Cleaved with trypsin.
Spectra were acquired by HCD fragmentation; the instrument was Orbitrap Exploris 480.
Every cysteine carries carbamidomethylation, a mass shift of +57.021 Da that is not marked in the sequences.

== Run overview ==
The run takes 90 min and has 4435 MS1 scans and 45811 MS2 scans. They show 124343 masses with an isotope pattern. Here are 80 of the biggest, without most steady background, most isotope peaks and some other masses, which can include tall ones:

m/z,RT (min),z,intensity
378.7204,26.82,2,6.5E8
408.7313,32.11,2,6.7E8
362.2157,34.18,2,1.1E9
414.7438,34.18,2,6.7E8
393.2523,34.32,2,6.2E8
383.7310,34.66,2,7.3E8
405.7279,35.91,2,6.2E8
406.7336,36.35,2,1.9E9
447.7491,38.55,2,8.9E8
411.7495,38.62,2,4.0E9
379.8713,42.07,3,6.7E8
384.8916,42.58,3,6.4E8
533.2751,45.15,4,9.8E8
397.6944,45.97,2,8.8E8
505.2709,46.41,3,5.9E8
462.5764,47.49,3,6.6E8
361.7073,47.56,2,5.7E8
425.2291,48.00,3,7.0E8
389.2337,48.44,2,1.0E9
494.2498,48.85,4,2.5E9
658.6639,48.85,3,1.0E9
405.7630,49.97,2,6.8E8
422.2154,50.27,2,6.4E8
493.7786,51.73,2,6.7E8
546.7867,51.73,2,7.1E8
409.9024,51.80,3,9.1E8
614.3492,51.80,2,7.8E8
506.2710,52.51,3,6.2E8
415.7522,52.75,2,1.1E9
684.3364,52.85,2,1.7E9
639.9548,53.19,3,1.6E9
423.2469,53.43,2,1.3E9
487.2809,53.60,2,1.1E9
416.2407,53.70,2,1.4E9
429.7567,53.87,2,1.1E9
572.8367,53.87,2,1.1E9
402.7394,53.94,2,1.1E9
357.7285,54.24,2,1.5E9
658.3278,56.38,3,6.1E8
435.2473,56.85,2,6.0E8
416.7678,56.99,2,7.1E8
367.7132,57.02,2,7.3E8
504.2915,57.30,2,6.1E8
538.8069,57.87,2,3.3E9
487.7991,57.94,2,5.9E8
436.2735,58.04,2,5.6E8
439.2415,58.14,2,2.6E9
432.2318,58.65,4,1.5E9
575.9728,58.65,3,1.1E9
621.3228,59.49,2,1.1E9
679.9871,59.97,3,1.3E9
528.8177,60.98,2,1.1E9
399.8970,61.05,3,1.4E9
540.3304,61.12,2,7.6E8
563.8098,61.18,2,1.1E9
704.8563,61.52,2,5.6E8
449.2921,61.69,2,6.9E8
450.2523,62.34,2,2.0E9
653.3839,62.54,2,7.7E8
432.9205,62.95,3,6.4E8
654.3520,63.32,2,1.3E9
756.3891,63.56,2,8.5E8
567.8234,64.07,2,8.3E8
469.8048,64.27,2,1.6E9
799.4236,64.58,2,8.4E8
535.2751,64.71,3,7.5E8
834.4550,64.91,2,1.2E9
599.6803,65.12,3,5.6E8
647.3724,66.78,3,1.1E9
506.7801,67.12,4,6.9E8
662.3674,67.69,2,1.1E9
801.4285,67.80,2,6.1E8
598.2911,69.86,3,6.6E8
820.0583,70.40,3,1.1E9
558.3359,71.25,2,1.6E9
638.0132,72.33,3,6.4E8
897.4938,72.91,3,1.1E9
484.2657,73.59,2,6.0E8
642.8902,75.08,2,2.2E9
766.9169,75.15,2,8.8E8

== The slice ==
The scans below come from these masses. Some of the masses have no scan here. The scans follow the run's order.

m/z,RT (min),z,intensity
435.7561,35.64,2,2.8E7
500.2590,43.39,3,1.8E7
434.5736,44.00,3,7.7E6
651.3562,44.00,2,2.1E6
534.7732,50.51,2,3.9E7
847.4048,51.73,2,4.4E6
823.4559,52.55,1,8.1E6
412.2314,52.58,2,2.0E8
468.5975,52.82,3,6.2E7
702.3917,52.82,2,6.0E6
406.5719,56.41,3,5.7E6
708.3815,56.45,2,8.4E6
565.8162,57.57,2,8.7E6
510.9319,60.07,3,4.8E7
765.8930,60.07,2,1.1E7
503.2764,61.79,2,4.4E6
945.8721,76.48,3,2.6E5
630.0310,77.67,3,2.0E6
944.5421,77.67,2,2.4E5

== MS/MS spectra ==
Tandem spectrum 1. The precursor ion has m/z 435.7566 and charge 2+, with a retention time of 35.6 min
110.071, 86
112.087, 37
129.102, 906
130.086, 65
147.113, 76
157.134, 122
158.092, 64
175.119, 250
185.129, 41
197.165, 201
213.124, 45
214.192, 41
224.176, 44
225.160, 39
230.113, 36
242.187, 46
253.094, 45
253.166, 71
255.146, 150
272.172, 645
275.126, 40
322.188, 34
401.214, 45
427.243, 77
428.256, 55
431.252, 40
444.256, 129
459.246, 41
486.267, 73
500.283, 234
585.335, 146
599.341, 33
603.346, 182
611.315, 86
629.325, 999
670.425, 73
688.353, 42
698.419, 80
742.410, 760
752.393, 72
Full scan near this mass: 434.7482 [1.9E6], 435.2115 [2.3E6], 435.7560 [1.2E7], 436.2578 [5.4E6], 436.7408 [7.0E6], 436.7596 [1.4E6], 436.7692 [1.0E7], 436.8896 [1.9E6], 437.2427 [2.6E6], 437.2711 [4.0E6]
Peptide call: KIEVEPR (prob. 0.99)
Assigned peaks:
m/z 175.12: y1
m/z 272.17: y2
m/z 401.21: y3
m/z 500.28: y4
m/z 629.33: y5
m/z 742.41: y6
m/z 242.19: b2
m/z 599.34: b5
m/z 158.09: y1-NH3
m/z 255.15: y2-NH3
m/z 611.32: y5-H2O
m/z 224.18: b2-H2O
m/z 225.16: b2-NH3
m/z 214.19: a2
m/z 427.24: prec-NH3 2+
m/z 112.09: immonium R-NH3

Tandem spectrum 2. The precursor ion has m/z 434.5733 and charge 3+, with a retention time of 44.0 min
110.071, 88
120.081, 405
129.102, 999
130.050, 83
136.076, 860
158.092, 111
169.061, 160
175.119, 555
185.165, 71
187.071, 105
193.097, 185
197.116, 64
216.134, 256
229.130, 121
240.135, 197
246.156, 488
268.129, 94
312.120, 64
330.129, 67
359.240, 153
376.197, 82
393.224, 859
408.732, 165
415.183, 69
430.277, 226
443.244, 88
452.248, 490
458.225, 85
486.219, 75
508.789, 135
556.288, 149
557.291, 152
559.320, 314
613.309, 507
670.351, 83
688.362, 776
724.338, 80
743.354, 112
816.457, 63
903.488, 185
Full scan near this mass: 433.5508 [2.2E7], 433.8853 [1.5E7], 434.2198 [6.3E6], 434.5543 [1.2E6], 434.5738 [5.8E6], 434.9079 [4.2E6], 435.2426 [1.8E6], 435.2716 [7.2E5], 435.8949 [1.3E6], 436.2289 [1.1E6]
Peptide call: EGVISKEEAIAR (prob. 0.99)
Assigned peaks:
m/z 175.12: y1
m/z 246.16: y2
m/z 359.24: y3
m/z 430.28: y4
m/z 559.32: y5
m/z 688.36: y6
m/z 816.46: y7
m/z 408.73: y7 2+
m/z 903.49: y8
m/z 452.25: y8 2+
m/z 508.79: y9 2+
m/z 187.07: b2
m/z 158.09: y1-NH3
m/z 229.13: y2-NH3
m/z 670.35: y6-H2O
m/z 443.24: y8-H2O 2+
m/z 169.06: b2-H2O
m/z 268.13: b3-H2O
m/z 216.13: int(SK)
m/z 312.12: int(EEA-H2O)
m/z 330.13: int(EEA)
m/z 458.23: int(KEEA)

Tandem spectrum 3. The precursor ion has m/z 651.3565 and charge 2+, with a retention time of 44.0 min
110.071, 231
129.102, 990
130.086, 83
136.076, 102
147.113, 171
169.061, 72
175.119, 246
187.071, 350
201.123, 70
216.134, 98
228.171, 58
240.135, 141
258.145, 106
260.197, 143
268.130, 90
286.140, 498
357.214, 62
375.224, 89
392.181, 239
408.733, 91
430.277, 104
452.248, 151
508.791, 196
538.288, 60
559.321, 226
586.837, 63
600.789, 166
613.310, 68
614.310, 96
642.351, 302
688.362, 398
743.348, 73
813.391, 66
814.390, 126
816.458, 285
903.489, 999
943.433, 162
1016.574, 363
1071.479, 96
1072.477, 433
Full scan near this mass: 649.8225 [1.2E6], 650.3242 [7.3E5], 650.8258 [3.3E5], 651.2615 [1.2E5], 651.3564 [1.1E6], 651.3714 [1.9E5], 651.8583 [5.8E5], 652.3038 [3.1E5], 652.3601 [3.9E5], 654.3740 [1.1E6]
The same neutral mass as scan 2, at another charge and at about the same time. Shared peaks include scan 2's y4, y5, y6, y7, y7 2+, y8, y8 2+ and y9 2+.
Peptide call: EGVISKEEAIAR (prob. 0.99)
Assigned peaks:
m/z 175.12: y1
m/z 430.28: y4
m/z 559.32: y5
m/z 688.36: y6
m/z 816.46: y7
m/z 408.73: y7 2+
m/z 903.49: y8
m/z 452.25: y8 2+
m/z 1016.57: y9
m/z 508.79: y9 2+
m/z 586.84: y11 2+
m/z 187.07: b2
m/z 286.14: b3
m/z 169.06: b2-H2O
m/z 268.13: b3-H2O
m/z 258.15: a3
m/z 642.35: prec-H2O 2+
m/z 201.12: int(IS)
m/z 216.13: int(SK)
m/z 357.21: int(GVIS)

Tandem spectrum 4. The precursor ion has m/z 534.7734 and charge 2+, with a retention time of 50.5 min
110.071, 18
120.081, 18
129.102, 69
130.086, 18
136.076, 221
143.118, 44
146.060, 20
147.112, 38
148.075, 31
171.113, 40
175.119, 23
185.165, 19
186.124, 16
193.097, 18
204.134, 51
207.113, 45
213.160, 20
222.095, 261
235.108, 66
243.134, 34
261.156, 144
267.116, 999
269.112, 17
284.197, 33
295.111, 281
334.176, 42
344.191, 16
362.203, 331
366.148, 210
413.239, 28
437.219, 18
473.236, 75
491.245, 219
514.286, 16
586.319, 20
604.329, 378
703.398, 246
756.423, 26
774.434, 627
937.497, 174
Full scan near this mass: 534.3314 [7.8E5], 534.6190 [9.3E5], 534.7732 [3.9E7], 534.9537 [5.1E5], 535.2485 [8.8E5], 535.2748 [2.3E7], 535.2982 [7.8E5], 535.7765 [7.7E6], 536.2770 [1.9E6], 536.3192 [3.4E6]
Peptide call: MYAVIETGGK (prob. 0.99)
Assigned peaks:
m/z 147.11: y1
m/z 204.13: y2
m/z 261.16: y3
m/z 362.20: y4
m/z 491.25: y5
m/z 604.33: y6
m/z 703.40: y7
m/z 774.43: y8
m/z 937.50: y9
m/z 295.11: b2
m/z 366.15: b3
m/z 129.10: y1-H2O
m/z 130.09: y1-NH3
m/z 186.12: y2-H2O
m/z 344.19: y4-H2O
m/z 473.24: y5-H2O
m/z 586.32: y6-H2O
m/z 756.42: y8-H2O
m/z 267.12: a2
m/z 143.12: int(AV-CO)
m/z 171.11: int(AV)
m/z 185.17: int(VI-CO)
m/z 207.11: int(YA-CO)
m/z 213.16: int(VI)
m/z 235.11: int(YA)
m/z 243.13: int(IE)
m/z 284.20: int(AVI)
m/z 334.18: int(YAV)
m/z 413.24: int(AVIE)
m/z 136.08: immonium Y

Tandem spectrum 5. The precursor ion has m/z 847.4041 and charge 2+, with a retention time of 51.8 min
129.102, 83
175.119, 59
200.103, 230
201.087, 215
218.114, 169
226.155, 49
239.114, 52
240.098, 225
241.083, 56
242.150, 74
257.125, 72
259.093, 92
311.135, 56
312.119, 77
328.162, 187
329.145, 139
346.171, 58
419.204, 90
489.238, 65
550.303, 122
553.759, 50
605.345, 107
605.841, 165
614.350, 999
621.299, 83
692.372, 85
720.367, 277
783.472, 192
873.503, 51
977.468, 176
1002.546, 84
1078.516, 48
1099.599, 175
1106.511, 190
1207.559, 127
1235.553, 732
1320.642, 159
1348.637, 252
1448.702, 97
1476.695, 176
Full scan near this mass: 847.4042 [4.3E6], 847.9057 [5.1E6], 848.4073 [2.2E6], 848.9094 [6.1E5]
Peptide call: RFDTTVQEEEIQQA (prob. 0.99)
Assigned peaks:
m/z 218.11: y2
m/z 346.17: y3
m/z 419.20: b3
m/z 621.30: b5
m/z 720.37: b6
m/z 977.47: b8
m/z 489.24: b8 2+
m/z 1106.51: b9
m/z 553.76: b9 2+
m/z 1235.55: b10
m/z 1348.64: b11
m/z 1476.70: b12
m/z 200.10: y2-H2O
m/z 201.09: y2-NH3
m/z 328.16: y3-H2O
m/z 329.15: y3-NH3
m/z 692.37: a6
m/z 1078.52: a9
m/z 1207.56: a10
m/z 1320.64: a11
m/z 1448.70: a12
m/z 241.08: int(EE-H2O)
m/z 242.15: int(IQ)
m/z 257.13: int(QQ)
m/z 259.09: int(EE)

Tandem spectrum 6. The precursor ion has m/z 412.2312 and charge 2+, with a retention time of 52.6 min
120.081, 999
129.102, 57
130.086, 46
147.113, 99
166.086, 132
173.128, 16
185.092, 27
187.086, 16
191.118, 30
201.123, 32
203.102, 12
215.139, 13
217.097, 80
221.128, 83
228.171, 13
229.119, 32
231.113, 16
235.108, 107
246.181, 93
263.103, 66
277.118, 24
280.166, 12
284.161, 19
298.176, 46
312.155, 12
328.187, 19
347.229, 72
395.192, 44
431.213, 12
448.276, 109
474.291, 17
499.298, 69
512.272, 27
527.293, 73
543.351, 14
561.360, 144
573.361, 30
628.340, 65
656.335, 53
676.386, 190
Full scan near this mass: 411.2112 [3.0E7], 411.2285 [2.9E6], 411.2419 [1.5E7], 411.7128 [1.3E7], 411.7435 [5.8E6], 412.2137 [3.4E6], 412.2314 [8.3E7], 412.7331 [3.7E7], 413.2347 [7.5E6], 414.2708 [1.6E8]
Peptide call: FDITTVK (prob. 0.99)
Assigned peaks:
m/z 147.11: y1
m/z 246.18: y2
m/z 347.23: y3
m/z 448.28: y4
m/z 561.36: y5
m/z 676.39: y6
m/z 263.10: b2
m/z 129.10: y1-H2O
m/z 130.09: y1-NH3
m/z 228.17: y2-H2O
m/z 543.35: y5-H2O
m/z 235.11: a2
m/z 173.13: int(TV-CO)
m/z 185.09: int(TT-H2O)
m/z 201.12: int(TV)
m/z 203.10: int(TT)
m/z 215.14: int(IT)
m/z 229.12: int(DI)
m/z 431.21: int(DITT)
m/z 120.08: immonium F

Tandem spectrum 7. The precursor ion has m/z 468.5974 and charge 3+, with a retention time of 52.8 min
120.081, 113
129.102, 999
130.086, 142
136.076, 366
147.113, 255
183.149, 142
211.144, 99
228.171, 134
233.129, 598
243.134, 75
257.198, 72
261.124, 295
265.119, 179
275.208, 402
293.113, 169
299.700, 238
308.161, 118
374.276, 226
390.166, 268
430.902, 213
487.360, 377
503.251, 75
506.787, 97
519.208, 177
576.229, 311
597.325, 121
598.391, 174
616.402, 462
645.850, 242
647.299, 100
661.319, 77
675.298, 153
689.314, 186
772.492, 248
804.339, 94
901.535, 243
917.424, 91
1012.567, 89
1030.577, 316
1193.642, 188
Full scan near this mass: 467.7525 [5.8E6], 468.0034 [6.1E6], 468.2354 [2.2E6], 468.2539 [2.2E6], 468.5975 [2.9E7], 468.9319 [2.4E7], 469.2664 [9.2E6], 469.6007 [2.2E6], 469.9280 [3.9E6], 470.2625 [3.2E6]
Peptide call: IPYEEGVELVKK (prob. 0.99)
Assigned peaks:
m/z 147.11: y1
m/z 275.21: y2
m/z 374.28: y3
m/z 487.36: y4
m/z 616.40: y5
m/z 772.49: y7
m/z 901.54: y8
m/z 1030.58: y9
m/z 1193.64: y10
m/z 597.33: y10 2+
m/z 645.85: y11 2+
m/z 430.90: y11 3+
m/z 211.14: b2
m/z 503.25: b4
m/z 689.31: b6
m/z 917.42: b8
m/z 129.10: y1-H2O
m/z 130.09: y1-NH3
m/z 257.20: y2-H2O
m/z 598.39: y5-H2O
m/z 299.70: y5-H2O 2+
m/z 1012.57: y9-H2O
m/z 506.79: y9-H2O 2+
m/z 183.15: a2
m/z 661.32: a6
m/z 228.17: int(VK)
m/z 233.13: int(PY-CO)
m/z 243.13: int(EL)
m/z 261.12: int(PY)
m/z 265.12: int(YE-CO)
m/z 293.11: int(YE)
m/z 390.17: int(PYE)
m/z 519.21: int(PYEE)
m/z 576.23: int(PYEEG)
m/z 675.30: int(PYEEGV)
m/z 136.08: immonium Y

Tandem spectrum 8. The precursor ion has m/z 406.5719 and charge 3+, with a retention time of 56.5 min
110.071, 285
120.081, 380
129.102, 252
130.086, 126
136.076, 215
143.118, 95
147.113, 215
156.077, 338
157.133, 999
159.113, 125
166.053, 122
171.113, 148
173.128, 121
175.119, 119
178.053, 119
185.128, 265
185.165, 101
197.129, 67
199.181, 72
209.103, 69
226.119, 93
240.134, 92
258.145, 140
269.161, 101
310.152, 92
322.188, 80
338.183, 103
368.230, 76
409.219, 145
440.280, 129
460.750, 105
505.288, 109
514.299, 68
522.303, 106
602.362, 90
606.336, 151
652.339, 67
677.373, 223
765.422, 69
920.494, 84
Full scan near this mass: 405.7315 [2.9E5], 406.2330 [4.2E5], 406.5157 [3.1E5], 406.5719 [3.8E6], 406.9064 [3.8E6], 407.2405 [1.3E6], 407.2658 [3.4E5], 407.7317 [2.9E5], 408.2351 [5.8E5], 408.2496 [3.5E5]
Peptide call: AILGSVATHVLH (prob. 0.99)
Assigned peaks:
m/z 156.08: y1
m/z 269.16: y2
m/z 368.23: y3
m/z 505.29: y4
m/z 606.34: y5
m/z 677.37: y6
m/z 920.49: y9
m/z 460.75: y9 2+
m/z 185.13: b2
m/z 157.13: a2
m/z 143.12: int(LG-CO)
m/z 171.11: int(LG)
m/z 240.13: int(LGS-H2O)
m/z 258.15: int(LGS)
m/z 310.15: int(ATH)
m/z 338.18: int(THV)
m/z 409.22: int(VATH)
m/z 110.07: immonium H

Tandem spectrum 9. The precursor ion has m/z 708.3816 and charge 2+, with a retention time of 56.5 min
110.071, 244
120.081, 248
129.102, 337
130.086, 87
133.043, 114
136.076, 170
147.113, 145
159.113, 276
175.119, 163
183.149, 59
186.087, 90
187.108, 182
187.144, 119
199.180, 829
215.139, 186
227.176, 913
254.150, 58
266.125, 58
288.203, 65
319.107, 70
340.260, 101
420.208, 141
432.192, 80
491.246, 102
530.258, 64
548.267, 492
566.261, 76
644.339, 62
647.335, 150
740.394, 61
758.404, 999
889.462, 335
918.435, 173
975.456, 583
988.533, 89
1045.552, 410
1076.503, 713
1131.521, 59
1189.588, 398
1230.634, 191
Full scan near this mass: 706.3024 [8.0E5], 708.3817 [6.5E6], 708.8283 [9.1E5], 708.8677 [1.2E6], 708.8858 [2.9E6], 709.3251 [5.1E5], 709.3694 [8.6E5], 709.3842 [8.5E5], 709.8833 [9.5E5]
Peptide call: ILLTGCPIGAGSEK (prob. 0.99)
Assigned peaks:
m/z 147.11: y1
m/z 420.21: y4
m/z 491.25: y5
m/z 548.27: y6
m/z 758.40: y8
m/z 918.44: y9
m/z 975.46: y10
m/z 1076.50: y11
m/z 1189.59: y12
m/z 227.18: b2
m/z 340.26: b3
m/z 129.10: y1-H2O
m/z 130.09: y1-NH3
m/z 530.26: y6-H2O
m/z 740.39: y8-H2O
m/z 199.18: a2
m/z 186.09: int(GAG)
m/z 187.14: int(LT-CO)
m/z 215.14: int(LT)
m/z 319.11: int(TGC)
m/z 432.19: int(LTGC)
m/z 133.04: immonium C(cam)

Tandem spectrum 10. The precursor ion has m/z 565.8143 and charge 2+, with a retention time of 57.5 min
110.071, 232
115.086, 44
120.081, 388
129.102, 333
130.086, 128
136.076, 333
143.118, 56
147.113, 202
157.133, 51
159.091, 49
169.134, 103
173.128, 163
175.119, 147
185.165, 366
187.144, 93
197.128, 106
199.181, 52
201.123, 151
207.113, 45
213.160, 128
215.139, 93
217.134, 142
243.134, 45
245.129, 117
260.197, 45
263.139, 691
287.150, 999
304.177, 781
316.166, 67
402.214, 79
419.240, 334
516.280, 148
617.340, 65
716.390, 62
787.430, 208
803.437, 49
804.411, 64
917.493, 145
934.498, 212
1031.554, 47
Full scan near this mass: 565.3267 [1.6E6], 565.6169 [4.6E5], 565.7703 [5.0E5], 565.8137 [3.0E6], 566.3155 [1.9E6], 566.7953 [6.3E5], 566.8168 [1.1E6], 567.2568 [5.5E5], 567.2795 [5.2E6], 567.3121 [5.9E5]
Peptide call: VPFADNNLIK (prob. 0.99)
Assigned peaks:
m/z 147.11: y1
m/z 260.20: y2
m/z 716.39: y6
m/z 787.43: y7
m/z 934.50: y8
m/z 1031.55: y9
m/z 516.28: y9 2+
m/z 197.13: b2
m/z 129.10: y1-H2O
m/z 130.09: y1-NH3
m/z 169.13: a2
m/z 316.17: int(PFA)
m/z 120.08: immonium F

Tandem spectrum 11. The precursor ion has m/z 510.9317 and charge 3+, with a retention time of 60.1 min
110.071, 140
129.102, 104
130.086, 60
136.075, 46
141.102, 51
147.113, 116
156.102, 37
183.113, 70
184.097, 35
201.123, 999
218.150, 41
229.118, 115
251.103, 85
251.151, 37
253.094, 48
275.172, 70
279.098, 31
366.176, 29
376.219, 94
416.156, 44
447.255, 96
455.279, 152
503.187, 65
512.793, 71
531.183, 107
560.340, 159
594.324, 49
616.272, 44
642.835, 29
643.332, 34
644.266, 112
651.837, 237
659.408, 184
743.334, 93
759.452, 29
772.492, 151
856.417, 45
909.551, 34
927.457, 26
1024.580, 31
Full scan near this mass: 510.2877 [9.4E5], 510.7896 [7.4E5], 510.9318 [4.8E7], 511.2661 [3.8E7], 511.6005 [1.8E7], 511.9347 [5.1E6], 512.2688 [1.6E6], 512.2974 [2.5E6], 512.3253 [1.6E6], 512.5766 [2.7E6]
Peptide call: DLDYDHLVLATGAK (prob. 0.99)
Assigned peaks:
m/z 147.11: y1
m/z 218.15: y2
m/z 275.17: y3
m/z 376.22: y4
m/z 447.26: y5
m/z 560.34: y6
m/z 659.41: y7
m/z 772.49: y8
m/z 909.55: y9
m/z 455.28: y9 2+
m/z 1024.58: y10
m/z 512.79: y10 2+
m/z 594.32: y11 2+
m/z 651.84: y12 2+
m/z 229.12: b2
m/z 129.10: y1-H2O
m/z 130.09: y1-NH3
m/z 642.84: y12-H2O 2+
m/z 201.12: a2
m/z 251.10: int(DY-CO)
m/z 251.15: int(HL)
m/z 253.09: int(DH)
m/z 279.10: int(DY)
m/z 366.18: int(DHL)
m/z 416.16: int(YDH)
m/z 531.18: int(DYDH)
m/z 110.07: immonium H
m/z 136.08: immonium Y
m/z 643.33: y12-H2O 2+ isotope

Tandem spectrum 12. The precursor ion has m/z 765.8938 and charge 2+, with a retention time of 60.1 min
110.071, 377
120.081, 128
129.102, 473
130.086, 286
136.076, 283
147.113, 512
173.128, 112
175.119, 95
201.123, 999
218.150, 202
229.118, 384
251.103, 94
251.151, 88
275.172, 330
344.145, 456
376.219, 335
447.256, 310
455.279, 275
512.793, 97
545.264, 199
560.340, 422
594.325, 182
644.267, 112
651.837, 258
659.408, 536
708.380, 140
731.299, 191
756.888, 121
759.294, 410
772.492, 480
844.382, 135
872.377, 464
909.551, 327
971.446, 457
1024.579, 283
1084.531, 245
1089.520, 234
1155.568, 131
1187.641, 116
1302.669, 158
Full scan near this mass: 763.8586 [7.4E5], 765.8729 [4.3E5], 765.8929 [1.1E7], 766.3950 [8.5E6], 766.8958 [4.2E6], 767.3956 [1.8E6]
Same neutral mass as scan 11, in a different charge state and at about the same time. Shared peaks include scan 11's y7, y8, y9, y9 2+, y10, y10 2+, y11 2+ and y12 2+.
Peptide call: DLDYDHLVLATGAK (prob. 0.99)
Assigned peaks:
m/z 147.11: y1
m/z 218.15: y2
m/z 275.17: y3
m/z 376.22: y4
m/z 447.26: y5
m/z 560.34: y6
m/z 659.41: y7
m/z 772.49: y8
m/z 909.55: y9
m/z 455.28: y9 2+
m/z 1024.58: y10
m/z 512.79: y10 2+
m/z 1187.64: y11
m/z 594.33: y11 2+
m/z 1302.67: y12
m/z 651.84: y12 2+
m/z 708.38: y13 2+
m/z 229.12: b2
m/z 344.15: b3
m/z 759.29: b6
m/z 872.38: b7
m/z 971.45: b8
m/z 1084.53: b9
m/z 1155.57: b10
m/z 129.10: y1-H2O
m/z 130.09: y1-NH3
m/z 201.12: a2
m/z 731.30: a6
m/z 844.38: a7
m/z 756.89: prec-H2O 2+
m/z 251.15: int(HL)
m/z 110.07: immonium H
m/z 136.08: immonium Y

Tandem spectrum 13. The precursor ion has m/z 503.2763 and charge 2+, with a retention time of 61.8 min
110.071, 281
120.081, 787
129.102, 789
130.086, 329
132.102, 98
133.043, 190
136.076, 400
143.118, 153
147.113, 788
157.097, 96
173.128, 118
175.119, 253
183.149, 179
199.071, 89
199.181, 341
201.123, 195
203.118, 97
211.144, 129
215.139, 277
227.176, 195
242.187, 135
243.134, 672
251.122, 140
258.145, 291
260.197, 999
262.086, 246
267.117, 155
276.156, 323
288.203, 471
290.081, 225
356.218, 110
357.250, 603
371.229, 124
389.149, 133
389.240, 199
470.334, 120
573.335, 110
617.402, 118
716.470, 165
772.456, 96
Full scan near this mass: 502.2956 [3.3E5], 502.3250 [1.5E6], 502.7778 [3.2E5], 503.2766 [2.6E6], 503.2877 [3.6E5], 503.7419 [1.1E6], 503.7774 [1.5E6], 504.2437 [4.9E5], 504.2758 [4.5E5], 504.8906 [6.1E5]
Peptide call: CEVFLPLK (prob. 0.99)
Assigned peaks:
m/z 147.11: y1
m/z 260.20: y2
m/z 357.25: y3
m/z 470.33: y4
m/z 617.40: y5
m/z 716.47: y6
m/z 290.08: b2
m/z 389.15: b3
m/z 129.10: y1-H2O
m/z 130.09: y1-NH3
m/z 242.19: y2-H2O
m/z 133.04: a1
m/z 262.09: a2
m/z 183.15: int(LP-CO)
m/z 211.14: int(LP)
m/z 120.08: immonium F

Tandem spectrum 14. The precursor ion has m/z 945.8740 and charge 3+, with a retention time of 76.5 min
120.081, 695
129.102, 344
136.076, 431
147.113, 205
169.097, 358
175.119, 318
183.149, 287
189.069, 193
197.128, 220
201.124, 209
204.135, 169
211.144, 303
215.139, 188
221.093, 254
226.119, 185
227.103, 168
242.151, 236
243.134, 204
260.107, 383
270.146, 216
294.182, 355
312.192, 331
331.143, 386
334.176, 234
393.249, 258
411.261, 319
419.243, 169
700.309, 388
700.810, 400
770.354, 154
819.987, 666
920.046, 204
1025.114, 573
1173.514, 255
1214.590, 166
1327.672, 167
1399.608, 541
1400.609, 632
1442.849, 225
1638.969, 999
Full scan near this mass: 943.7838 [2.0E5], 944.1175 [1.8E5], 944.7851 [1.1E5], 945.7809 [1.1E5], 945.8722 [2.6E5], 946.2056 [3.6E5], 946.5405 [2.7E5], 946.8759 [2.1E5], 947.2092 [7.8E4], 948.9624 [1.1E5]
Peptide call: GMAALNTGAPITVPVGPATLGRIFNVLGK (prob. 0.90)
Assigned peaks:
m/z 147.11: y1
m/z 204.14: y2
m/z 1442.85: y14
m/z 1638.97: y16
m/z 819.99: y16 2+
m/z 920.05: y18 2+
m/z 1025.11: y20 2+
m/z 189.07: b2
m/z 260.11: b3
m/z 331.14: b4
m/z 129.10: y1-H2O
m/z 770.35: b9-NH3
m/z 226.12: int(GAP)
m/z 270.15: int(PAT)
m/z 294.18: int(PIT-H2O)
m/z 312.19: int(PIT)
m/z 411.26: int(PITV)
m/z 120.08: immonium F

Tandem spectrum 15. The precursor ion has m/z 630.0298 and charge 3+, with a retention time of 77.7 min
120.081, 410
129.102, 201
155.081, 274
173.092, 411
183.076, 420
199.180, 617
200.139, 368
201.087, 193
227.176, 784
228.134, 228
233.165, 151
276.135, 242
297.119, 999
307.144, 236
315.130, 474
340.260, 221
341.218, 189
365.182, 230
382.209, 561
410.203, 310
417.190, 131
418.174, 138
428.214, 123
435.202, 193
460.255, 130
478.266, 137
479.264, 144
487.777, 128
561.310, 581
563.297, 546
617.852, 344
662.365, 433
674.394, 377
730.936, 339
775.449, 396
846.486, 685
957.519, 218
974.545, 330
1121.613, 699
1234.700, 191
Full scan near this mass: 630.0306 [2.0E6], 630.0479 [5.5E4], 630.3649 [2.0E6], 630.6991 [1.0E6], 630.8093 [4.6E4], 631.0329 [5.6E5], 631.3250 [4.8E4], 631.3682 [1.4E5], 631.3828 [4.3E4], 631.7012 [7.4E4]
Peptide call: EANILLIFQALVKQCK (prob. 0.99)
Assigned peaks:
m/z 307.14: y2
m/z 435.20: y3
m/z 563.30: y4
m/z 662.37: y5
m/z 775.45: y6
m/z 846.49: y7
m/z 974.55: y8
m/z 487.78: y8 2+
m/z 1121.61: y9
m/z 561.31: y9 2+
m/z 1234.70: y10
m/z 617.85: y10 2+
m/z 674.39: y11 2+
m/z 730.94: y12 2+
m/z 201.09: b2
m/z 315.13: b3
m/z 428.21: b4
m/z 129.10: y1-H2O
m/z 417.19: y3-H2O
m/z 418.17: y3-NH3
m/z 957.52: y8-NH3
m/z 479.26: y8-NH3 2+
m/z 183.08: b2-H2O
m/z 297.12: b3-H2O
m/z 410.20: b4-H2O
m/z 173.09: a2
m/z 199.18: int(IL-CO)
m/z 200.14: int(NI-CO)
m/z 227.18: int(IL)
m/z 228.13: int(NI)
m/z 276.14: int(FQ)
m/z 340.26: int(ILL)
m/z 341.22: int(NIL)
m/z 460.26: int(IFQA)
m/z 120.08: immonium F

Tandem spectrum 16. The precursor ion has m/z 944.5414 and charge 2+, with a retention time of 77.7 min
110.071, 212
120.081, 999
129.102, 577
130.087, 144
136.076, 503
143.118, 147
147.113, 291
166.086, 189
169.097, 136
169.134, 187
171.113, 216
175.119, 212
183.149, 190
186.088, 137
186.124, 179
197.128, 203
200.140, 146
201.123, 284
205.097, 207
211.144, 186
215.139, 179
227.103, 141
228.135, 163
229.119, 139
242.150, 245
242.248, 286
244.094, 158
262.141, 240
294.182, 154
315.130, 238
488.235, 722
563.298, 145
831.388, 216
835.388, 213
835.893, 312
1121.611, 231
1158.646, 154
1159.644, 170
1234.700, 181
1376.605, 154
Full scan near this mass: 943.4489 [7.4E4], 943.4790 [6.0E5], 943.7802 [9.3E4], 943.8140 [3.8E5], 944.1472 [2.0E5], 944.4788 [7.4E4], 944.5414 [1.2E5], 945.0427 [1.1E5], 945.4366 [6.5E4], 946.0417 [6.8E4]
Same neutral mass as scan 15, at another charge and at about the same time. The peaks in common include scan 15's b3, y4, y9 and y10.
Peptide call: EANILLIFQALVKQCK (prob. 0.90)
Assigned peaks:
m/z 147.11: y1
m/z 563.30: y4
m/z 1121.61: y9
m/z 1234.70: y10
m/z 315.13: b3
m/z 129.10: y1-H2O
m/z 130.09: y1-NH3
m/z 120.08: immonium F

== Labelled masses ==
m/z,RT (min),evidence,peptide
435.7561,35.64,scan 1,KIEVEPR
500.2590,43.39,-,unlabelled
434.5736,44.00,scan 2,EGVISKEEAIAR
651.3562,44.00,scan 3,EGVISKEEAIAR
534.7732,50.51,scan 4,MYAVIETGGK
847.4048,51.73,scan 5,RFDTTVQEEEIQQA
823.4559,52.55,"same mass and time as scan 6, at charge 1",FDITTVK
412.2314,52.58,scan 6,FDITTVK
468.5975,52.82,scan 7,IPYEEGVELVKK
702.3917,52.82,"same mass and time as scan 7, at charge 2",IPYEEGVELVKK
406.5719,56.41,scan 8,AILGSVATHVLH
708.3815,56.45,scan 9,ILLTGCPIGAGSEK
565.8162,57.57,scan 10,VPFADNNLIK
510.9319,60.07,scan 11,DLDYDHLVLATGAK
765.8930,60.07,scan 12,DLDYDHLVLATGAK
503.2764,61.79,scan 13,CEVFLPLK
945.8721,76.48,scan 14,GMAALNTGAPITVPVGPATLGRIFNVLGK
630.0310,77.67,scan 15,EANILLIFQALVKQCK
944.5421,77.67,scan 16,EANILLIFQALVKQCK